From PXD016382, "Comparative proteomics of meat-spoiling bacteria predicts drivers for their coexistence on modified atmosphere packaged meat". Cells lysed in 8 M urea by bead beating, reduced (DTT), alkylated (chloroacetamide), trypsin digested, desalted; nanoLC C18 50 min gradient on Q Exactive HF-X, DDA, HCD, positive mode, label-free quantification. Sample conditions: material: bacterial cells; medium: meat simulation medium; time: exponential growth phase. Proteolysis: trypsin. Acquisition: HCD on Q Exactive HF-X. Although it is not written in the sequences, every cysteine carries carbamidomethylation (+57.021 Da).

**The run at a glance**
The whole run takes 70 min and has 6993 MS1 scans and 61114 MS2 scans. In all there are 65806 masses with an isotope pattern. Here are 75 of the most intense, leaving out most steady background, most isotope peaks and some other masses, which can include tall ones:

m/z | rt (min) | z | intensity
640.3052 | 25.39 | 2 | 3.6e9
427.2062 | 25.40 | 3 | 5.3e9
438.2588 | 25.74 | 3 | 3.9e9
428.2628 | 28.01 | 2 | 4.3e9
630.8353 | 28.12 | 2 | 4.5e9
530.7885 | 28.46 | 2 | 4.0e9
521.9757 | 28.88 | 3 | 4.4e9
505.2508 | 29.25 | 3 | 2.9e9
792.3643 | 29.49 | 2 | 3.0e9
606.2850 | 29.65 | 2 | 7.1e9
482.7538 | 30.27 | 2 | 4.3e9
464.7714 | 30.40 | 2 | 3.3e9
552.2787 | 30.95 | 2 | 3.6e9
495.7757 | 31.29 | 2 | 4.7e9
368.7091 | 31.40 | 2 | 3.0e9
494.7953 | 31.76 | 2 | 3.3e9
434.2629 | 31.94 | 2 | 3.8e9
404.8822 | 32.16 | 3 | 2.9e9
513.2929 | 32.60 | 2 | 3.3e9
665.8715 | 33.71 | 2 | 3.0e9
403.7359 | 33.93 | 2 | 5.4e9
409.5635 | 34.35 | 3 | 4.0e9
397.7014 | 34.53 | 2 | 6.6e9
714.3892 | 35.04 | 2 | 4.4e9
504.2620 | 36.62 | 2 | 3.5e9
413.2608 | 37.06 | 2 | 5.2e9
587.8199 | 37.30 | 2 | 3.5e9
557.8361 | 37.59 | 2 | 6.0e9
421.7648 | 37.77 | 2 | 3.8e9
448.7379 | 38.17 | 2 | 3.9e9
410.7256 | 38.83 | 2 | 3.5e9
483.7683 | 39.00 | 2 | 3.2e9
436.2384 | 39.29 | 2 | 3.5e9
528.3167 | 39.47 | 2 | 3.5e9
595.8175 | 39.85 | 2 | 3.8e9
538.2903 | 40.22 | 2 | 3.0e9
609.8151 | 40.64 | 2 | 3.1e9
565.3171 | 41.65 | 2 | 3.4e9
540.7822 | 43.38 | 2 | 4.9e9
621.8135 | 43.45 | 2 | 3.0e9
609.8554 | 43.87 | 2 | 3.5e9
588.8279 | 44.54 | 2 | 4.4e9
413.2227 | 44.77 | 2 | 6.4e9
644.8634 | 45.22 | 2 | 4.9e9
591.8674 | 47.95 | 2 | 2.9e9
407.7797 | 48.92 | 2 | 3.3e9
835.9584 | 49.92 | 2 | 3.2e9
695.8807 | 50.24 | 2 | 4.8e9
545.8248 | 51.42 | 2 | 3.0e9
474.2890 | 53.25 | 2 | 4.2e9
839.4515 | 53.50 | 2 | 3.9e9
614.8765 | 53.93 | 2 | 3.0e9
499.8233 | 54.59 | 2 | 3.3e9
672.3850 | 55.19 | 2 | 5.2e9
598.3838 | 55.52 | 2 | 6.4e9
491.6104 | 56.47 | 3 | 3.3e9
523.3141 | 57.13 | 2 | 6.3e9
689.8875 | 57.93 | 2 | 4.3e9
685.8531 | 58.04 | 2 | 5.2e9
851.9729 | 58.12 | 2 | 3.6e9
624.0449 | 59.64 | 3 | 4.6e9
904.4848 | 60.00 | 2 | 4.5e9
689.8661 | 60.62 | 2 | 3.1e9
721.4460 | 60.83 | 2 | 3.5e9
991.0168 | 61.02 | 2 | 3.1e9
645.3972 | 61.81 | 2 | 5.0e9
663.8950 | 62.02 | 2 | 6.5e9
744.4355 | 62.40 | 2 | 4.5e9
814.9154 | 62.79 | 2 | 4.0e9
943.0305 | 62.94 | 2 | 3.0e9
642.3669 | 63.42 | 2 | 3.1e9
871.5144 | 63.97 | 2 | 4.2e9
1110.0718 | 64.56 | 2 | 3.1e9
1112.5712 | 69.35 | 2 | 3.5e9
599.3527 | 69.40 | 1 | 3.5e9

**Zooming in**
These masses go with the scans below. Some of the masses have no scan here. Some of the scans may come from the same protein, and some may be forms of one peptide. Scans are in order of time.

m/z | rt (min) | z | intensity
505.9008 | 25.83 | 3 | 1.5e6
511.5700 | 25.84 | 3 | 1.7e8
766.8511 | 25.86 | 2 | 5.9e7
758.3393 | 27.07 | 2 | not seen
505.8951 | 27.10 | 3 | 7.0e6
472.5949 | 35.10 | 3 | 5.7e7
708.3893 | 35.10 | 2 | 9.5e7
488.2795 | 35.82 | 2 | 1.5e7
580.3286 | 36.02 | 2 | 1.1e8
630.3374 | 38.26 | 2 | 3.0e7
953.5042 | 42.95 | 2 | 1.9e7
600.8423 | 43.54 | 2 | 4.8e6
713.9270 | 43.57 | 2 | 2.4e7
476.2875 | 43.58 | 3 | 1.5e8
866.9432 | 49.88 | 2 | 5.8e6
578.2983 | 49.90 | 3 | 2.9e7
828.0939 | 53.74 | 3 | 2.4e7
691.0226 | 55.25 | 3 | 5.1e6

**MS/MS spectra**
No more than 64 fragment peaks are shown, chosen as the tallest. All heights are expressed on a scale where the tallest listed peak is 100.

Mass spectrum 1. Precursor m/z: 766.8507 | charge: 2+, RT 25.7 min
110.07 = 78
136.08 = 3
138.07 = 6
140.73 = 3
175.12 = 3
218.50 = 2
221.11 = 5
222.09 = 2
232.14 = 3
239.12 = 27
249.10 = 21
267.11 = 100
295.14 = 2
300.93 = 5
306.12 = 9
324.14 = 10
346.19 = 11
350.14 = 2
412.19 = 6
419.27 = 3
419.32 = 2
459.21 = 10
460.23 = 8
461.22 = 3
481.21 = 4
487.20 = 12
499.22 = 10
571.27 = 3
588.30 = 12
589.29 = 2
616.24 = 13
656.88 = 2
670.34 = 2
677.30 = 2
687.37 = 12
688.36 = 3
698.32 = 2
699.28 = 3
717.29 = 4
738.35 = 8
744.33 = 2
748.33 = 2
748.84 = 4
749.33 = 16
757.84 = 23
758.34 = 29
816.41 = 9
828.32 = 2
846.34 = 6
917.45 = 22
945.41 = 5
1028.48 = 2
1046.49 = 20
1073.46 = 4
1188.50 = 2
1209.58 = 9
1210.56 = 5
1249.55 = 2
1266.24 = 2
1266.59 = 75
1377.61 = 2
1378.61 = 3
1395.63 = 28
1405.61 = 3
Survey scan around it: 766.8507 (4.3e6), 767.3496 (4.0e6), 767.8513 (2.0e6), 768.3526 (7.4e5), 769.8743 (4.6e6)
Fragment matches:
110.07	Imm-H
136.08	Imm-Y
175.12	y1
232.14	y2
239.12	a2
249.10	b2-H2O
267.11	b2
306.12	b3-H2O
324.14	b3
346.19	y3
350.14	internal EGY
459.21	a4
460.23	y4
487.20	b4
571.27	y5-NH3
588.30	y5
616.24	b5
670.34	y6-NH3
687.37	y6
698.32	y12++
699.28	b6-H2O
717.29	b6
757.84	precursor-H2O++
758.34	precursor-NH3++
816.41	y7
828.32	b7-H2O
846.34	b7
917.45	y8
945.41	b8
1028.48	y9-H2O
1046.49	y9
1073.46	b9
1209.58	y10
1249.55	y11-NH3
1266.59	y11
1378.61	y12-NH3
1395.63	y12
Interpretation: HEGYETEVQNNGR, probability 0.99

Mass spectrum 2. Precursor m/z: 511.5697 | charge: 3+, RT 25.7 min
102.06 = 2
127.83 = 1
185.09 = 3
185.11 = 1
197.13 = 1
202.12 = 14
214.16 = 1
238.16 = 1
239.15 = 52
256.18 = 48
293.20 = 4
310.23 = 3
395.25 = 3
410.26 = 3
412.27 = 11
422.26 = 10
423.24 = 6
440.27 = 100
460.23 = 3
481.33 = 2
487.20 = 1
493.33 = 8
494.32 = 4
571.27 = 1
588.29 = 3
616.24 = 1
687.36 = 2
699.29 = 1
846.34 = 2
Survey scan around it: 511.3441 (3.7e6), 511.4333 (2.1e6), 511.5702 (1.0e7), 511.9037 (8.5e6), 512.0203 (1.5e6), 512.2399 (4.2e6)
The same neutral mass as scan 1, at another charge and at about the same time. Shared peaks include scan 1's b4, b5, b7, y4, y5 and y6.
Fragment matches:
102.06	Imm-E
460.23	y4
487.20	b4
571.27	y5-NH3
588.29	y5
616.24	b5
687.36	y6
699.29	b6-H2O
846.34	b7
Interpretation: HEGYETEVQNNGR, probability 0.90

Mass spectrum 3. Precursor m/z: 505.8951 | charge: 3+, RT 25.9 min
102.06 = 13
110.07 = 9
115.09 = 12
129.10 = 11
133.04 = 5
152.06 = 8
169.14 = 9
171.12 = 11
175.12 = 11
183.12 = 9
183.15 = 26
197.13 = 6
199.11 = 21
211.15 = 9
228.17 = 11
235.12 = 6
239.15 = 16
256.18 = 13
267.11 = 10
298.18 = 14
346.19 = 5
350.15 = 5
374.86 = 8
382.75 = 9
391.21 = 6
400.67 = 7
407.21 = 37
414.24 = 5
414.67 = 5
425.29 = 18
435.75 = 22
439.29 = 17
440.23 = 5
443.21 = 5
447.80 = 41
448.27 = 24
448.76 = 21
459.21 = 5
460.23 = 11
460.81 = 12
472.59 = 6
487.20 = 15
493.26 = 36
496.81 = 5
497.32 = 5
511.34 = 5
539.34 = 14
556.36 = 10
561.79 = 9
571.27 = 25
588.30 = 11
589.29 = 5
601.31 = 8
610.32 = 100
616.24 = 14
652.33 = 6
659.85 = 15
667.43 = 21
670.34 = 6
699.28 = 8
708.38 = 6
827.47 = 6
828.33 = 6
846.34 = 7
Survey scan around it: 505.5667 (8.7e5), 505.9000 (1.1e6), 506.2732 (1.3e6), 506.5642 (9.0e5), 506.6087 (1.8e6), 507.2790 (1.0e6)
Compared with scan 1, the neutral mass is about 17.02 Da lighter. Recurring here: scan 1's b2, b4, b5, b7, y1, y3 and y4. Moved by the same mass: that scan's y5 to 571.27, y6 to 670.34.
Fragment matches:
102.06	Imm-E
110.07	Imm-H
175.12	y1
267.11	b2
346.19	y3
350.15	b6-H2O++
414.67	b7-H2O++
443.21	y4-NH3
459.21	a4
460.23	y4
487.20	b4
571.27	y5
616.24	b5
670.34	y6
699.28	b6-H2O
828.33	b7-H2O
846.34	b7
Interpretation: HEGYETEVQ[-17.0265]NNGR, probability 0.60; else HEGYETEVQN[-17.0265]NGR, probability 0.10

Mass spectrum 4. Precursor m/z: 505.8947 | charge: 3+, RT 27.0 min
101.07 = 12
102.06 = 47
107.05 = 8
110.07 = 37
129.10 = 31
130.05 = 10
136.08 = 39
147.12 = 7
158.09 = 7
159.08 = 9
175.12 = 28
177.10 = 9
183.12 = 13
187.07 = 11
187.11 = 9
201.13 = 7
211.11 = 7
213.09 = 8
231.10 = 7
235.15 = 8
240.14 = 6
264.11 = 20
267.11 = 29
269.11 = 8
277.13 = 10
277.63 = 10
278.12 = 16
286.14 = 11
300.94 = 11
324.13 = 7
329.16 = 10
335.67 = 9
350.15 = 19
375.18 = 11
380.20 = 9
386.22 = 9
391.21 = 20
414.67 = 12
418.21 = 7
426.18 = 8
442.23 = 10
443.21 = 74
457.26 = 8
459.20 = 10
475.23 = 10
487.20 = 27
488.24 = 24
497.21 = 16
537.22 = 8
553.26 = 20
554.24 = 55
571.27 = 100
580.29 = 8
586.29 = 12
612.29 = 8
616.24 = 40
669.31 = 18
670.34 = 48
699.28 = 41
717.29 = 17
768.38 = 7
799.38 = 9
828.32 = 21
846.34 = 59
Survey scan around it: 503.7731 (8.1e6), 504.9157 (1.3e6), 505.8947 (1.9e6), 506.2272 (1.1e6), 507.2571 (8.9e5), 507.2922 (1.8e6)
Fragment matches:
101.07	Imm-Q
102.06	Imm-E
110.07	Imm-H
136.08	Imm-Y
158.09	y1-NH3
159.08	internal EG-CO
175.12	y1
187.07	internal EG
213.09	internal ET-H2O
231.10	internal ET
267.11	b2
277.63	y5-NH3++
286.14	y5++
324.13	b3
329.16	y3
335.67	y6++
350.15	b6-H2O++
414.67	b7-H2O++
426.18	y4-NH3
443.21	y4
459.20	a4
487.20	b4
554.24	y5-NH3
571.27	y5
616.24	b5
670.34	y6
699.28	b6-H2O
717.29	b6
799.38	y7
828.32	b7-H2O
846.34	b7
Interpretation: HEGYETEVQNN[-17.0265]GR, probability 0.50; else HEGYETEVQN[-17.0265]NGR, probability 0.25

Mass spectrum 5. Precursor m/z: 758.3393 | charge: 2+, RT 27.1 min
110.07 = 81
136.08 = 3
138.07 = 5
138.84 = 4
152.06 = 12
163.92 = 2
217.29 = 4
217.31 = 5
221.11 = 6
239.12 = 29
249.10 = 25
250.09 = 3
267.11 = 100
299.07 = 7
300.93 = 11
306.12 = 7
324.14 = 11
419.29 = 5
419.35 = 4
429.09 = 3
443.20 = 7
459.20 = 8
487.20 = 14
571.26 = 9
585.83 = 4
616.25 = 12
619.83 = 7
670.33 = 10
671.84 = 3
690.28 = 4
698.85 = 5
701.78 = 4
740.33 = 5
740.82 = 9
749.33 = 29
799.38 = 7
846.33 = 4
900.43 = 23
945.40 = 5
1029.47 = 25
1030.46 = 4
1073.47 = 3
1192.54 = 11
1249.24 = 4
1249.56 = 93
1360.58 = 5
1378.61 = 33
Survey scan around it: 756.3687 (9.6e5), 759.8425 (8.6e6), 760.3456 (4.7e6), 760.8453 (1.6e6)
Fragment matches:
110.07	Imm-H
136.08	Imm-Y
239.12	a2
249.10	b2-H2O
267.11	b2
306.12	b3-H2O
324.14	b3
443.20	y4
459.20	a4
487.20	b4
571.26	y5
616.25	b5
670.33	y6
749.33	precursor-H2O++
799.38	y7
846.33	b7
900.43	y8
945.40	b8
1029.47	y9
1073.47	b9
1192.54	y10
1249.56	y11
1360.58	y12-H2O
1378.61	y12
Interpretation: HEGYETEVQN[-17.0265]NGR, probability 0.35; else HEGYETEVQNN[-17.0265]GR, probability 0.35

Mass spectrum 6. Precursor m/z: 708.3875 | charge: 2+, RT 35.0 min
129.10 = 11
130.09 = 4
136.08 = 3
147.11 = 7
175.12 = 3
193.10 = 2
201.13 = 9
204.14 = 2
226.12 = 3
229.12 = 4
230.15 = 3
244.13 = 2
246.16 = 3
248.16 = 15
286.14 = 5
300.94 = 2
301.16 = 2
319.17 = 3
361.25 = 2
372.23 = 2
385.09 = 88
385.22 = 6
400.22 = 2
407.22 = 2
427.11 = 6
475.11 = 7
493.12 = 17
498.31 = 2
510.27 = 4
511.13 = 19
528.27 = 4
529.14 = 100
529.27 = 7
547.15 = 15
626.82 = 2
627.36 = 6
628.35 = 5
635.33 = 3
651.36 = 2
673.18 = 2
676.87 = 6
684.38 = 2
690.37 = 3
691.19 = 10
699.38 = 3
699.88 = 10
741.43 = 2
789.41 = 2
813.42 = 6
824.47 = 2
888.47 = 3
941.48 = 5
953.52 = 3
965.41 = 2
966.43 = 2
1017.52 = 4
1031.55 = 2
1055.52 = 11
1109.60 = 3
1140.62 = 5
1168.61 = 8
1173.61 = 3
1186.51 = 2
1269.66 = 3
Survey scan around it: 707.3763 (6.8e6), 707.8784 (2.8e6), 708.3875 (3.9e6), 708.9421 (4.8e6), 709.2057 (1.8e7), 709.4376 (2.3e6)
Fragment matches:
129.10	y1-H2O
130.09	y1-NH3
147.11	y1
230.15	y2-H2O
248.16	y2
361.25	y3
407.22	b7++
498.31	b4
528.27	b9++
626.82	b11-NH3++
627.36	b5
635.33	b11++
684.38	b6
699.38	precursor-H2O++
699.88	precursor-NH3++
813.42	b7
941.48	b8
1031.55	y9
1055.52	b9
1140.62	a10
1168.61	b10
1269.66	b11
Interpretation: RIDIEGEQNITK, probability 0.99

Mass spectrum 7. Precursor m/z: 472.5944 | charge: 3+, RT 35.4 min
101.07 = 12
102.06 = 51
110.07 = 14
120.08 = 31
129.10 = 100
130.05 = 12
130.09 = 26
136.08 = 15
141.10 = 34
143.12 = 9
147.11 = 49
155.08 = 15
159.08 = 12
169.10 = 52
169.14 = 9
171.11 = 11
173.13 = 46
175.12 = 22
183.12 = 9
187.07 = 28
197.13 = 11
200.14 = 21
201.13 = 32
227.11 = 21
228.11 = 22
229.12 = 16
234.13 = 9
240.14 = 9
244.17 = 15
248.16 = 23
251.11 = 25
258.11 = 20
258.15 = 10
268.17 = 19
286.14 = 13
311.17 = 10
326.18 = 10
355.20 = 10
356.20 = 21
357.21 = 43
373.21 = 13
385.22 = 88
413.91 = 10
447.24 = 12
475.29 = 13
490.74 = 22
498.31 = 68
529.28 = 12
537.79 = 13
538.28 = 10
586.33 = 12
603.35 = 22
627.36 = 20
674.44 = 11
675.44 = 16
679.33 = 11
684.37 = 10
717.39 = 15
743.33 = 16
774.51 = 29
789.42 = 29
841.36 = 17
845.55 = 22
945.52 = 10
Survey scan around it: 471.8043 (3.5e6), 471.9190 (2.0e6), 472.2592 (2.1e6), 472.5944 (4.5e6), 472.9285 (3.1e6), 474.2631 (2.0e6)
Same neutral mass as scan 6, in a different charge state and at about the same time. Recurring here: that scan's b4, b5, y1 and y2.
Fragment matches:
101.07	Imm-Q
102.06	Imm-E
129.10	y1-H2O
130.09	y1-NH3
147.11	y1
248.16	y2
385.22	b3
475.29	y4
498.31	b4
586.33	y5-NH3
603.35	y5
627.36	b5
789.42	y7
Interpretation: RIDIEGEQNITK, probability 0.99

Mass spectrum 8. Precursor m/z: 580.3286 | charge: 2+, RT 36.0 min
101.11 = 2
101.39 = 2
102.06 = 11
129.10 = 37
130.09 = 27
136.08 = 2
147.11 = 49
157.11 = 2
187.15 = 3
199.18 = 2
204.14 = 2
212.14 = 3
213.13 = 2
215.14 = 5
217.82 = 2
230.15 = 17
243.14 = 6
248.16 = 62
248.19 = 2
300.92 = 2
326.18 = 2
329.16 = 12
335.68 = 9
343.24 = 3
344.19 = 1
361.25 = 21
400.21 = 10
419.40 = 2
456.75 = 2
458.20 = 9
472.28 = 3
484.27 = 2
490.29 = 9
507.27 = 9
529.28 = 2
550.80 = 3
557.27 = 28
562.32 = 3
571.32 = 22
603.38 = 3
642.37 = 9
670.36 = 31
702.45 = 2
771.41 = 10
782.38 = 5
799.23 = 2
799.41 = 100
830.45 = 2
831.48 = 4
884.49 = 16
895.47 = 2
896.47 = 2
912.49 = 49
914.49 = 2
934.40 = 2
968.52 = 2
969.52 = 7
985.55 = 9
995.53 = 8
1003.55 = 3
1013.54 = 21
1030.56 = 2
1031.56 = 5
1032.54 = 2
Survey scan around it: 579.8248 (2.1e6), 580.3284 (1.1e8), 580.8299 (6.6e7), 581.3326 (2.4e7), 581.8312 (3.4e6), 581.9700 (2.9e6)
Fragment matches:
101.11	Imm-K
102.06	Imm-E
129.10	y1-H2O
130.09	y1-NH3
147.11	y1
187.15	internal LT-CO
215.14	internal LT
230.15	y2-H2O
243.14	internal IE
248.16	y2
326.18	internal ELT-H2O
329.16	b3
335.68	b6++
343.24	y3-H2O
344.19	internal ELT
361.25	y3
400.21	b7++
456.75	b8++
458.20	b4
472.28	y4-H2O
490.29	y4
507.27	b9++
529.28	a5
557.27	b5
571.32	precursor-H2O++
603.38	y5
642.37	a6
670.36	b6
702.45	y6
771.41	a7
782.38	b7-NH3
799.41	b7
884.49	a8
912.49	b8
985.55	a9
995.53	b9-H2O
1003.55	y9
1013.54	b9
Interpretation: RGDEVIELTK, probability 0.99

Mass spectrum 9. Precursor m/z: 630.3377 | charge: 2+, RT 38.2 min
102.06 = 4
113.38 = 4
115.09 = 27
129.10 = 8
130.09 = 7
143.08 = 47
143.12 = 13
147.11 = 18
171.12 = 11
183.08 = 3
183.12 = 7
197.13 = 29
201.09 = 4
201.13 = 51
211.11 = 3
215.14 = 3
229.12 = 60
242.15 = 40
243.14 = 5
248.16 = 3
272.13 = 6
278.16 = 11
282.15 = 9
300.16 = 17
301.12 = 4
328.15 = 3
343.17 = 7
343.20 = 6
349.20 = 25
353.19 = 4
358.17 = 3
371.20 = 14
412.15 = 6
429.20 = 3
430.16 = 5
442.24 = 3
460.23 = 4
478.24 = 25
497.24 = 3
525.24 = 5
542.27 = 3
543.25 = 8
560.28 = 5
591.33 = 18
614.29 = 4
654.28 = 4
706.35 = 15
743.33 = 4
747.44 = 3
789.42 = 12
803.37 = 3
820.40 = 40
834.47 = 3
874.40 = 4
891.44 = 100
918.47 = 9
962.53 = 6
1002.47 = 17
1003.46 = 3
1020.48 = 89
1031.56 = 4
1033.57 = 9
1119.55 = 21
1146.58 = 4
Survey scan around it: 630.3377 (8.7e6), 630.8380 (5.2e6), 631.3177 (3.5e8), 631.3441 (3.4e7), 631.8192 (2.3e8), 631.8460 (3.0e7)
Against scan 6, this peptide measures about 156.10 Da lighter. Recurring here: that scan's y1, y2 and y9.
Fragment matches:
102.06	Imm-E
129.10	y1-H2O
130.09	y1-NH3
147.11	y1
201.13	a2
211.11	b2-H2O
229.12	b2
248.16	y2
789.42	y7
918.47	y8
1031.56	y9
1146.58	y10
Interpretation: IDIEGEQNITK, probability 0.99
Probably mixed in: AAVEANDIEAMK, charge 2, m/z 631.32; its peaks: b2 143.08, b3 242.15, y2 278.16, y3 349.20, b4 371.20, b5 442.24, y4 478.24, y5 591.33, y6 706.35, y7 820.40, y8 891.44, y9 1020.48, y10 1119.55

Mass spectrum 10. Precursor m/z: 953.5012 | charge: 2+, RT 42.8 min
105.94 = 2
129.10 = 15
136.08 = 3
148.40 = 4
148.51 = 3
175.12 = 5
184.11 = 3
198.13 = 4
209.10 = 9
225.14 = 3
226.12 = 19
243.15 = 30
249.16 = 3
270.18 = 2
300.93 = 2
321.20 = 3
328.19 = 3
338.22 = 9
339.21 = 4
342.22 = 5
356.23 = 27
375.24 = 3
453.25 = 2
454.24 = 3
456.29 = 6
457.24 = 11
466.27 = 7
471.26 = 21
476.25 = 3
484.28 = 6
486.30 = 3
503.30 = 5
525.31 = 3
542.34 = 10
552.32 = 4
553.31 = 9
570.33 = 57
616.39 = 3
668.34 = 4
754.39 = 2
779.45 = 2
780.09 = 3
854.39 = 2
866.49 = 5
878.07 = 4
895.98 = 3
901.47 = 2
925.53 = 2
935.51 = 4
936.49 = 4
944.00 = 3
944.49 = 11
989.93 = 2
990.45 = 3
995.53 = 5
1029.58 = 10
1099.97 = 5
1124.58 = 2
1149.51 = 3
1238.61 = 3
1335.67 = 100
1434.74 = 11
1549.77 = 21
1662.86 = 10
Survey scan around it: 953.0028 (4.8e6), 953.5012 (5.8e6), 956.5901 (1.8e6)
Fragment matches:
136.08	Imm-Y
175.12	y1
225.14	b2-H2O
226.12	b2-NH3
243.15	b2
328.19	internal IDV
338.22	b3-H2O
339.21	b3-NH3
356.23	b3
375.24	y3
453.25	b4-H2O
454.24	b4-NH3
456.29	internal KIDV
471.26	b4
503.30	y4
542.34	a5
552.32	b5-H2O
553.31	b5-NH3
570.33	b5
616.39	y5
668.34	y11++
779.45	y6
866.49	y7
895.98	y15++
944.00	precursor-H2O++
944.49	precursor-NH3++
995.53	y8
1124.58	y9
1238.61	y10
1335.67	y11
1434.74	y12
1549.77	y13
1662.86	y14
Interpretation: NKIDVPNEESYIQTVR with an M+1 precursor, probability 0.99

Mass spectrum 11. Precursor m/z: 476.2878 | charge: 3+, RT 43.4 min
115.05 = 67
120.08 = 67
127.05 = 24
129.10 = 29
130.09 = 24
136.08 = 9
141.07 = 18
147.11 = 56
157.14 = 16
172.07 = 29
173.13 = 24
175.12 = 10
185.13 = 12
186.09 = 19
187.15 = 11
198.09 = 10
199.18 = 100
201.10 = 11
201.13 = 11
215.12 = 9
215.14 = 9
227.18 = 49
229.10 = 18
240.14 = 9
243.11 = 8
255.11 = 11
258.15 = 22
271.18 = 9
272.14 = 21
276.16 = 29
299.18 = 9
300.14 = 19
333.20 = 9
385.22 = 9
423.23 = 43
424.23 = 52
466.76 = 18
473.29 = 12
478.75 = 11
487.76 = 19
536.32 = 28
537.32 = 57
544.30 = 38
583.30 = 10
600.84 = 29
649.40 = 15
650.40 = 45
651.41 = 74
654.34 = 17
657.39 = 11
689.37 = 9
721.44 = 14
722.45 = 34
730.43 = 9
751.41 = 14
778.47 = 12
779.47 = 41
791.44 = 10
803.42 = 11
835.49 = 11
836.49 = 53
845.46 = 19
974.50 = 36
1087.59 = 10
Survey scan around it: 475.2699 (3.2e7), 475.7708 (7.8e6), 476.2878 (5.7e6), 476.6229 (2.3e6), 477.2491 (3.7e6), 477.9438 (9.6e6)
Fragment matches:
175.12	y1
199.18	a2
227.18	b2
299.18	internal NLA
423.23	y7++
473.29	y4
478.75	y8-H2O++
487.76	y8++
544.30	y9++
600.84	y10++
657.39	y11++
730.43	y6
845.46	y7
974.50	y8
1087.59	y9
Interpretation: ILIIEDEKNLAR, probability 0.99
Probably mixed in: GGGGALLFEK, charge 2, m/z 474.77; its peaks: b2 115.05, y1 147.11, b3 172.07, b4 229.10, y2 276.16, b5 300.14, y4 536.32, y5 649.40

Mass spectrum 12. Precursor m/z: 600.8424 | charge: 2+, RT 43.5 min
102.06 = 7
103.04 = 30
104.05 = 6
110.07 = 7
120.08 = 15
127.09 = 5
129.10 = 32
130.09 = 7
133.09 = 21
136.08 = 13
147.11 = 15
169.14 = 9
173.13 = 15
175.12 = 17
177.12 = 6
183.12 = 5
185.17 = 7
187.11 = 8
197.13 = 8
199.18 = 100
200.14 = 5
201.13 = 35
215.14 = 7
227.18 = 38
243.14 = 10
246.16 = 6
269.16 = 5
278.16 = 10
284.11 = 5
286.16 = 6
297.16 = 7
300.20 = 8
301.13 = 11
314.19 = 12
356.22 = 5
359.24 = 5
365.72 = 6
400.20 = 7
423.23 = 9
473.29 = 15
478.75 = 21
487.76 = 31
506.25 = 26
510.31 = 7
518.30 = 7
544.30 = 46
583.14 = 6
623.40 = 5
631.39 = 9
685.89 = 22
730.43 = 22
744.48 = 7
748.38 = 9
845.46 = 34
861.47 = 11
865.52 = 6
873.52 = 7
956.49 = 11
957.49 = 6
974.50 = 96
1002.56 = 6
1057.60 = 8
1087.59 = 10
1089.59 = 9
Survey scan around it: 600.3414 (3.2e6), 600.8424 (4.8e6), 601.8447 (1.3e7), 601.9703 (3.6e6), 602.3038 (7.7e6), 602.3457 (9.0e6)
Relative to scan 11, this peptide measures about 226.17 Da lighter. Shared peaks include scan 11's y4, y6, y7, y7++, y8, y8++, y9 and y9++.
Fragment matches:
102.06	Imm-E
175.12	y1
199.18	a2
215.14	internal IE-CO
227.18	b2
243.14	internal IE
246.16	y2
356.22	b3
359.24	y3
365.72	y6++
423.23	y7++
473.29	y4
478.75	y8-H2O++
487.76	y8++
544.30	y9++
730.43	y6
845.46	y7
956.49	y8-H2O
957.49	y8-NH3
974.50	y8
1087.59	y9
Interpretation: IIEDEKNLAR, probability 0.99

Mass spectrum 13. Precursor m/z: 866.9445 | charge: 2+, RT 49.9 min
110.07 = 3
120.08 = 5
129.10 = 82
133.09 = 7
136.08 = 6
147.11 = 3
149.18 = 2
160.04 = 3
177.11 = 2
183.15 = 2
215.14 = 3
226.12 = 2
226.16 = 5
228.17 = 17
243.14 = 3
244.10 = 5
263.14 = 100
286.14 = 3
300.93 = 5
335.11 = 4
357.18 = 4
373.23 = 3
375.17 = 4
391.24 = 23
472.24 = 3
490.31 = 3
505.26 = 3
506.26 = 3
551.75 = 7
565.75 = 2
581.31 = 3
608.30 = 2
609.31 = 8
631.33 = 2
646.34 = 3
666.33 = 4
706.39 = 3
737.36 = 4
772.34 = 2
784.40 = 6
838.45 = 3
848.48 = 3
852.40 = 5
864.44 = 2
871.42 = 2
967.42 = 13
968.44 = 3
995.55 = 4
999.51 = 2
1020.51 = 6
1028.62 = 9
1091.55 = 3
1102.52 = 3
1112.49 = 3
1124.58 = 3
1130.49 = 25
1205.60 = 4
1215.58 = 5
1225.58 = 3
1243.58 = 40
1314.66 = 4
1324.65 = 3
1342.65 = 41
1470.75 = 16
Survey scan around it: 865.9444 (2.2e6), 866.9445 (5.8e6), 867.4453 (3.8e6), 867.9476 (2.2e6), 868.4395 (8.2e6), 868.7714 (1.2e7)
Fragment matches:
110.07	Imm-H
120.08	Imm-F
136.08	Imm-Y
226.12	b3-H2O
226.16	internal KP
228.17	internal VK
244.10	internal GAD
263.14	y2
286.14	internal GLD
373.23	y3-H2O
391.24	y3
490.31	y4
565.75	b11++
609.31	b6
631.33	y11++
666.33	b7
784.40	b15++
852.40	b9
967.42	b10
1124.58	y10
1130.49	b11
1215.58	a12
1225.58	b12-H2O
1243.58	b12
1314.66	a13
1324.65	b13-H2O
1342.65	b13
1470.75	b14
Interpretation: VSGLDHGADDYIVKPF, probability 0.99

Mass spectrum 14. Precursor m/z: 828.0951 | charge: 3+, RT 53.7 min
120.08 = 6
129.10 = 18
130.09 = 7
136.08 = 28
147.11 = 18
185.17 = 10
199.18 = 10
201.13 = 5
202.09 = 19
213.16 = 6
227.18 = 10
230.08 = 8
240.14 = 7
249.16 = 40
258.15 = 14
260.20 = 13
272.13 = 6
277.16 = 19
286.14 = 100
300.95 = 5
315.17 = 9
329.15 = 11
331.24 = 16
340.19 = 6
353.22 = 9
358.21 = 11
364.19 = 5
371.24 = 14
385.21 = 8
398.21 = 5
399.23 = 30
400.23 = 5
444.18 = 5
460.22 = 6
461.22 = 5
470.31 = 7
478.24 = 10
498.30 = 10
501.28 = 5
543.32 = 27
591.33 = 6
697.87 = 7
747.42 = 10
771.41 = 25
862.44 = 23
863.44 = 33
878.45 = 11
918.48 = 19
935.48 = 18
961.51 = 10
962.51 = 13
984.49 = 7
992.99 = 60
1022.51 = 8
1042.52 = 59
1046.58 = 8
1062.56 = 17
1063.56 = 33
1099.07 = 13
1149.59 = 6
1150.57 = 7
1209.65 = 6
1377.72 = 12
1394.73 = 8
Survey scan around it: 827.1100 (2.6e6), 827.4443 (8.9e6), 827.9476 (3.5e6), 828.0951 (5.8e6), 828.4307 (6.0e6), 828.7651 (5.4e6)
Fragment matches:
120.08	Imm-F
129.10	y1-H2O
130.09	y1-NH3
136.08	Imm-Y
147.11	y1
185.17	internal LV-CO
199.18	internal LL-CO
202.09	internal DN-CO
213.16	internal LV
227.18	internal LL
230.08	internal DN
258.15	a3
260.20	y2
286.14	b3
315.17	internal KGE
329.15	internal VDN
331.24	y3
371.24	a4
399.23	b4
444.18	internal DNVD
470.31	a5
478.24	internal YKGE
498.30	b5
697.87	y12++
771.41	y13++
878.45	y15++
918.48	y8
935.48	y16++
984.49	y17-NH3++
992.99	y17++
1042.52	y18++
1046.58	y9
1099.07	y19++
1209.65	y10
1394.73	y12
Interpretation: GDLLVDNVDFGQYKGECQIALK, probability 0.99

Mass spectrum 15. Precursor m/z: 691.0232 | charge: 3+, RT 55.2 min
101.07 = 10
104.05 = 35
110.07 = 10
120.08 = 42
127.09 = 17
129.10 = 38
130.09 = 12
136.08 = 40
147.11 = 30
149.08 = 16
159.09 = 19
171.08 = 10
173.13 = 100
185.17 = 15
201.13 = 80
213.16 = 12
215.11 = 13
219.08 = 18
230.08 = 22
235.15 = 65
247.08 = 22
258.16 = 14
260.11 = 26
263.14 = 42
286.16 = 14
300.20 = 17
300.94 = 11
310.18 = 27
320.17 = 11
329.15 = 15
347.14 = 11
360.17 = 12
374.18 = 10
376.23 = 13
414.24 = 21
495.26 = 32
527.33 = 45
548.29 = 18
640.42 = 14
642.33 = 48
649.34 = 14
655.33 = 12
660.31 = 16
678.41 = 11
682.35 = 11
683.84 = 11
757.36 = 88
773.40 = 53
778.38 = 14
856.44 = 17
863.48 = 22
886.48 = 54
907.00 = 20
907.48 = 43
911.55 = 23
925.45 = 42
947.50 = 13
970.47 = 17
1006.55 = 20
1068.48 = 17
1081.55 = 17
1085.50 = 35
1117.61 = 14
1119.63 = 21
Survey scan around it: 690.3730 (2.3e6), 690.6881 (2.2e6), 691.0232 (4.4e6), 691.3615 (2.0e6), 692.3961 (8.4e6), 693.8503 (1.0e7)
Fragment matches:
101.07	Imm-Q
104.05	Imm-M
120.08	Imm-F
129.10	y1-H2O
130.09	y1-NH3
136.08	Imm-Y
147.11	y1
219.08	a2
247.08	b2
310.18	y2
329.15	internal VDN
360.17	b3
414.24	internal IKGD
495.26	y4
642.33	y5
649.34	y11++
660.31	b6
757.36	y6
773.40	b7
856.44	y7
886.48	b8
970.47	y8
1068.48	y9-NH3
1085.50	y9
Interpretation: DMIKGDLLVDNVDFGQYK with an M+1 precursor, probability 0.99

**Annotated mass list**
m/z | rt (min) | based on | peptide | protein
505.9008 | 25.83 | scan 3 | HEGYETEVQ[-17.0265]NNGR (uncertain) | DNA-binding response regulator (A0A2R8A261), if the peptide is right
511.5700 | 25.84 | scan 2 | HEGYETEVQNNGR | DNA-binding response regulator (A0A2R8A261)
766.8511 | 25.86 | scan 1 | HEGYETEVQNNGR | DNA-binding response regulator (A0A2R8A261)
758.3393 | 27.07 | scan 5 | HEGYETEVQN[-17.0265]NGR (only a guess) | DNA-binding response regulator (A0A2R8A261), if the peptide is right
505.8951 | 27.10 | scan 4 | HEGYETEVQNN[-17.0265]GR (only a guess) | DNA-binding response regulator (A0A2R8A261), if the peptide is right
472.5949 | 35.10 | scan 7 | RIDIEGEQNITK | DNA-binding response regulator (A0A2R8A261)
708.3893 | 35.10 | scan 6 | RIDIEGEQNITK | DNA-binding response regulator (A0A2R8A261)
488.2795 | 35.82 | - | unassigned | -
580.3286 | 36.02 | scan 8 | RGDEVIELTK | DNA-binding response regulator (A0A2R8A261)
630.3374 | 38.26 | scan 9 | IDIEGEQNITK | DNA-binding response regulator (A0A2R8A261)
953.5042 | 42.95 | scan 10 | NKIDVPNEESYIQTVR with an M+1 precursor | DNA-binding response regulator (A0A2R8A261)
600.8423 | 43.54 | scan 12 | IIEDEKNLAR | DNA-binding response regulator (A0A2R8A261)
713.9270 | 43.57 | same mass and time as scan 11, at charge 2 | ILIIEDEKNLAR | DNA-binding response regulator (A0A2R8A261)
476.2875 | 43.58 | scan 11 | ILIIEDEKNLAR | DNA-binding response regulator (A0A2R8A261)
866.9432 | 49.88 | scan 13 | VSGLDHGADDYIVKPF | DNA-binding response regulator (A0A2R8A261)
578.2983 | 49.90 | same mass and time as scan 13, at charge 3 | VSGLDHGADDYIVKPF | DNA-binding response regulator (A0A2R8A261)
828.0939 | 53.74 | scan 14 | GDLLVDNVDFGQYKGECQIALK | DUF871 domain-containing protein (A0A7Z8G538)
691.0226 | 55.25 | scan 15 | DMIKGDLLVDNVDFGQYK with an M+1 precursor | DUF871 domain-containing protein (A0A7Z8G538)

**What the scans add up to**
- Scans 1, 2, 6, 7, 8, 9, 10, 11, 12 and 13: 8 peptides of DNA-binding response regulator (CKN69_12555, A0A2R8A261). These scans cover residues 4-15, 23-35, 88-103, 118-129, 149-158 and 205-220 of its 228 residues. Scans 3, 4 and 5 may belong here too.
- Scans 14 and 15: 2 peptides of DUF871 domain-containing protein (CKN69_07580, A0A7Z8G538). These scans cover residues 301-326 of its 363 residues.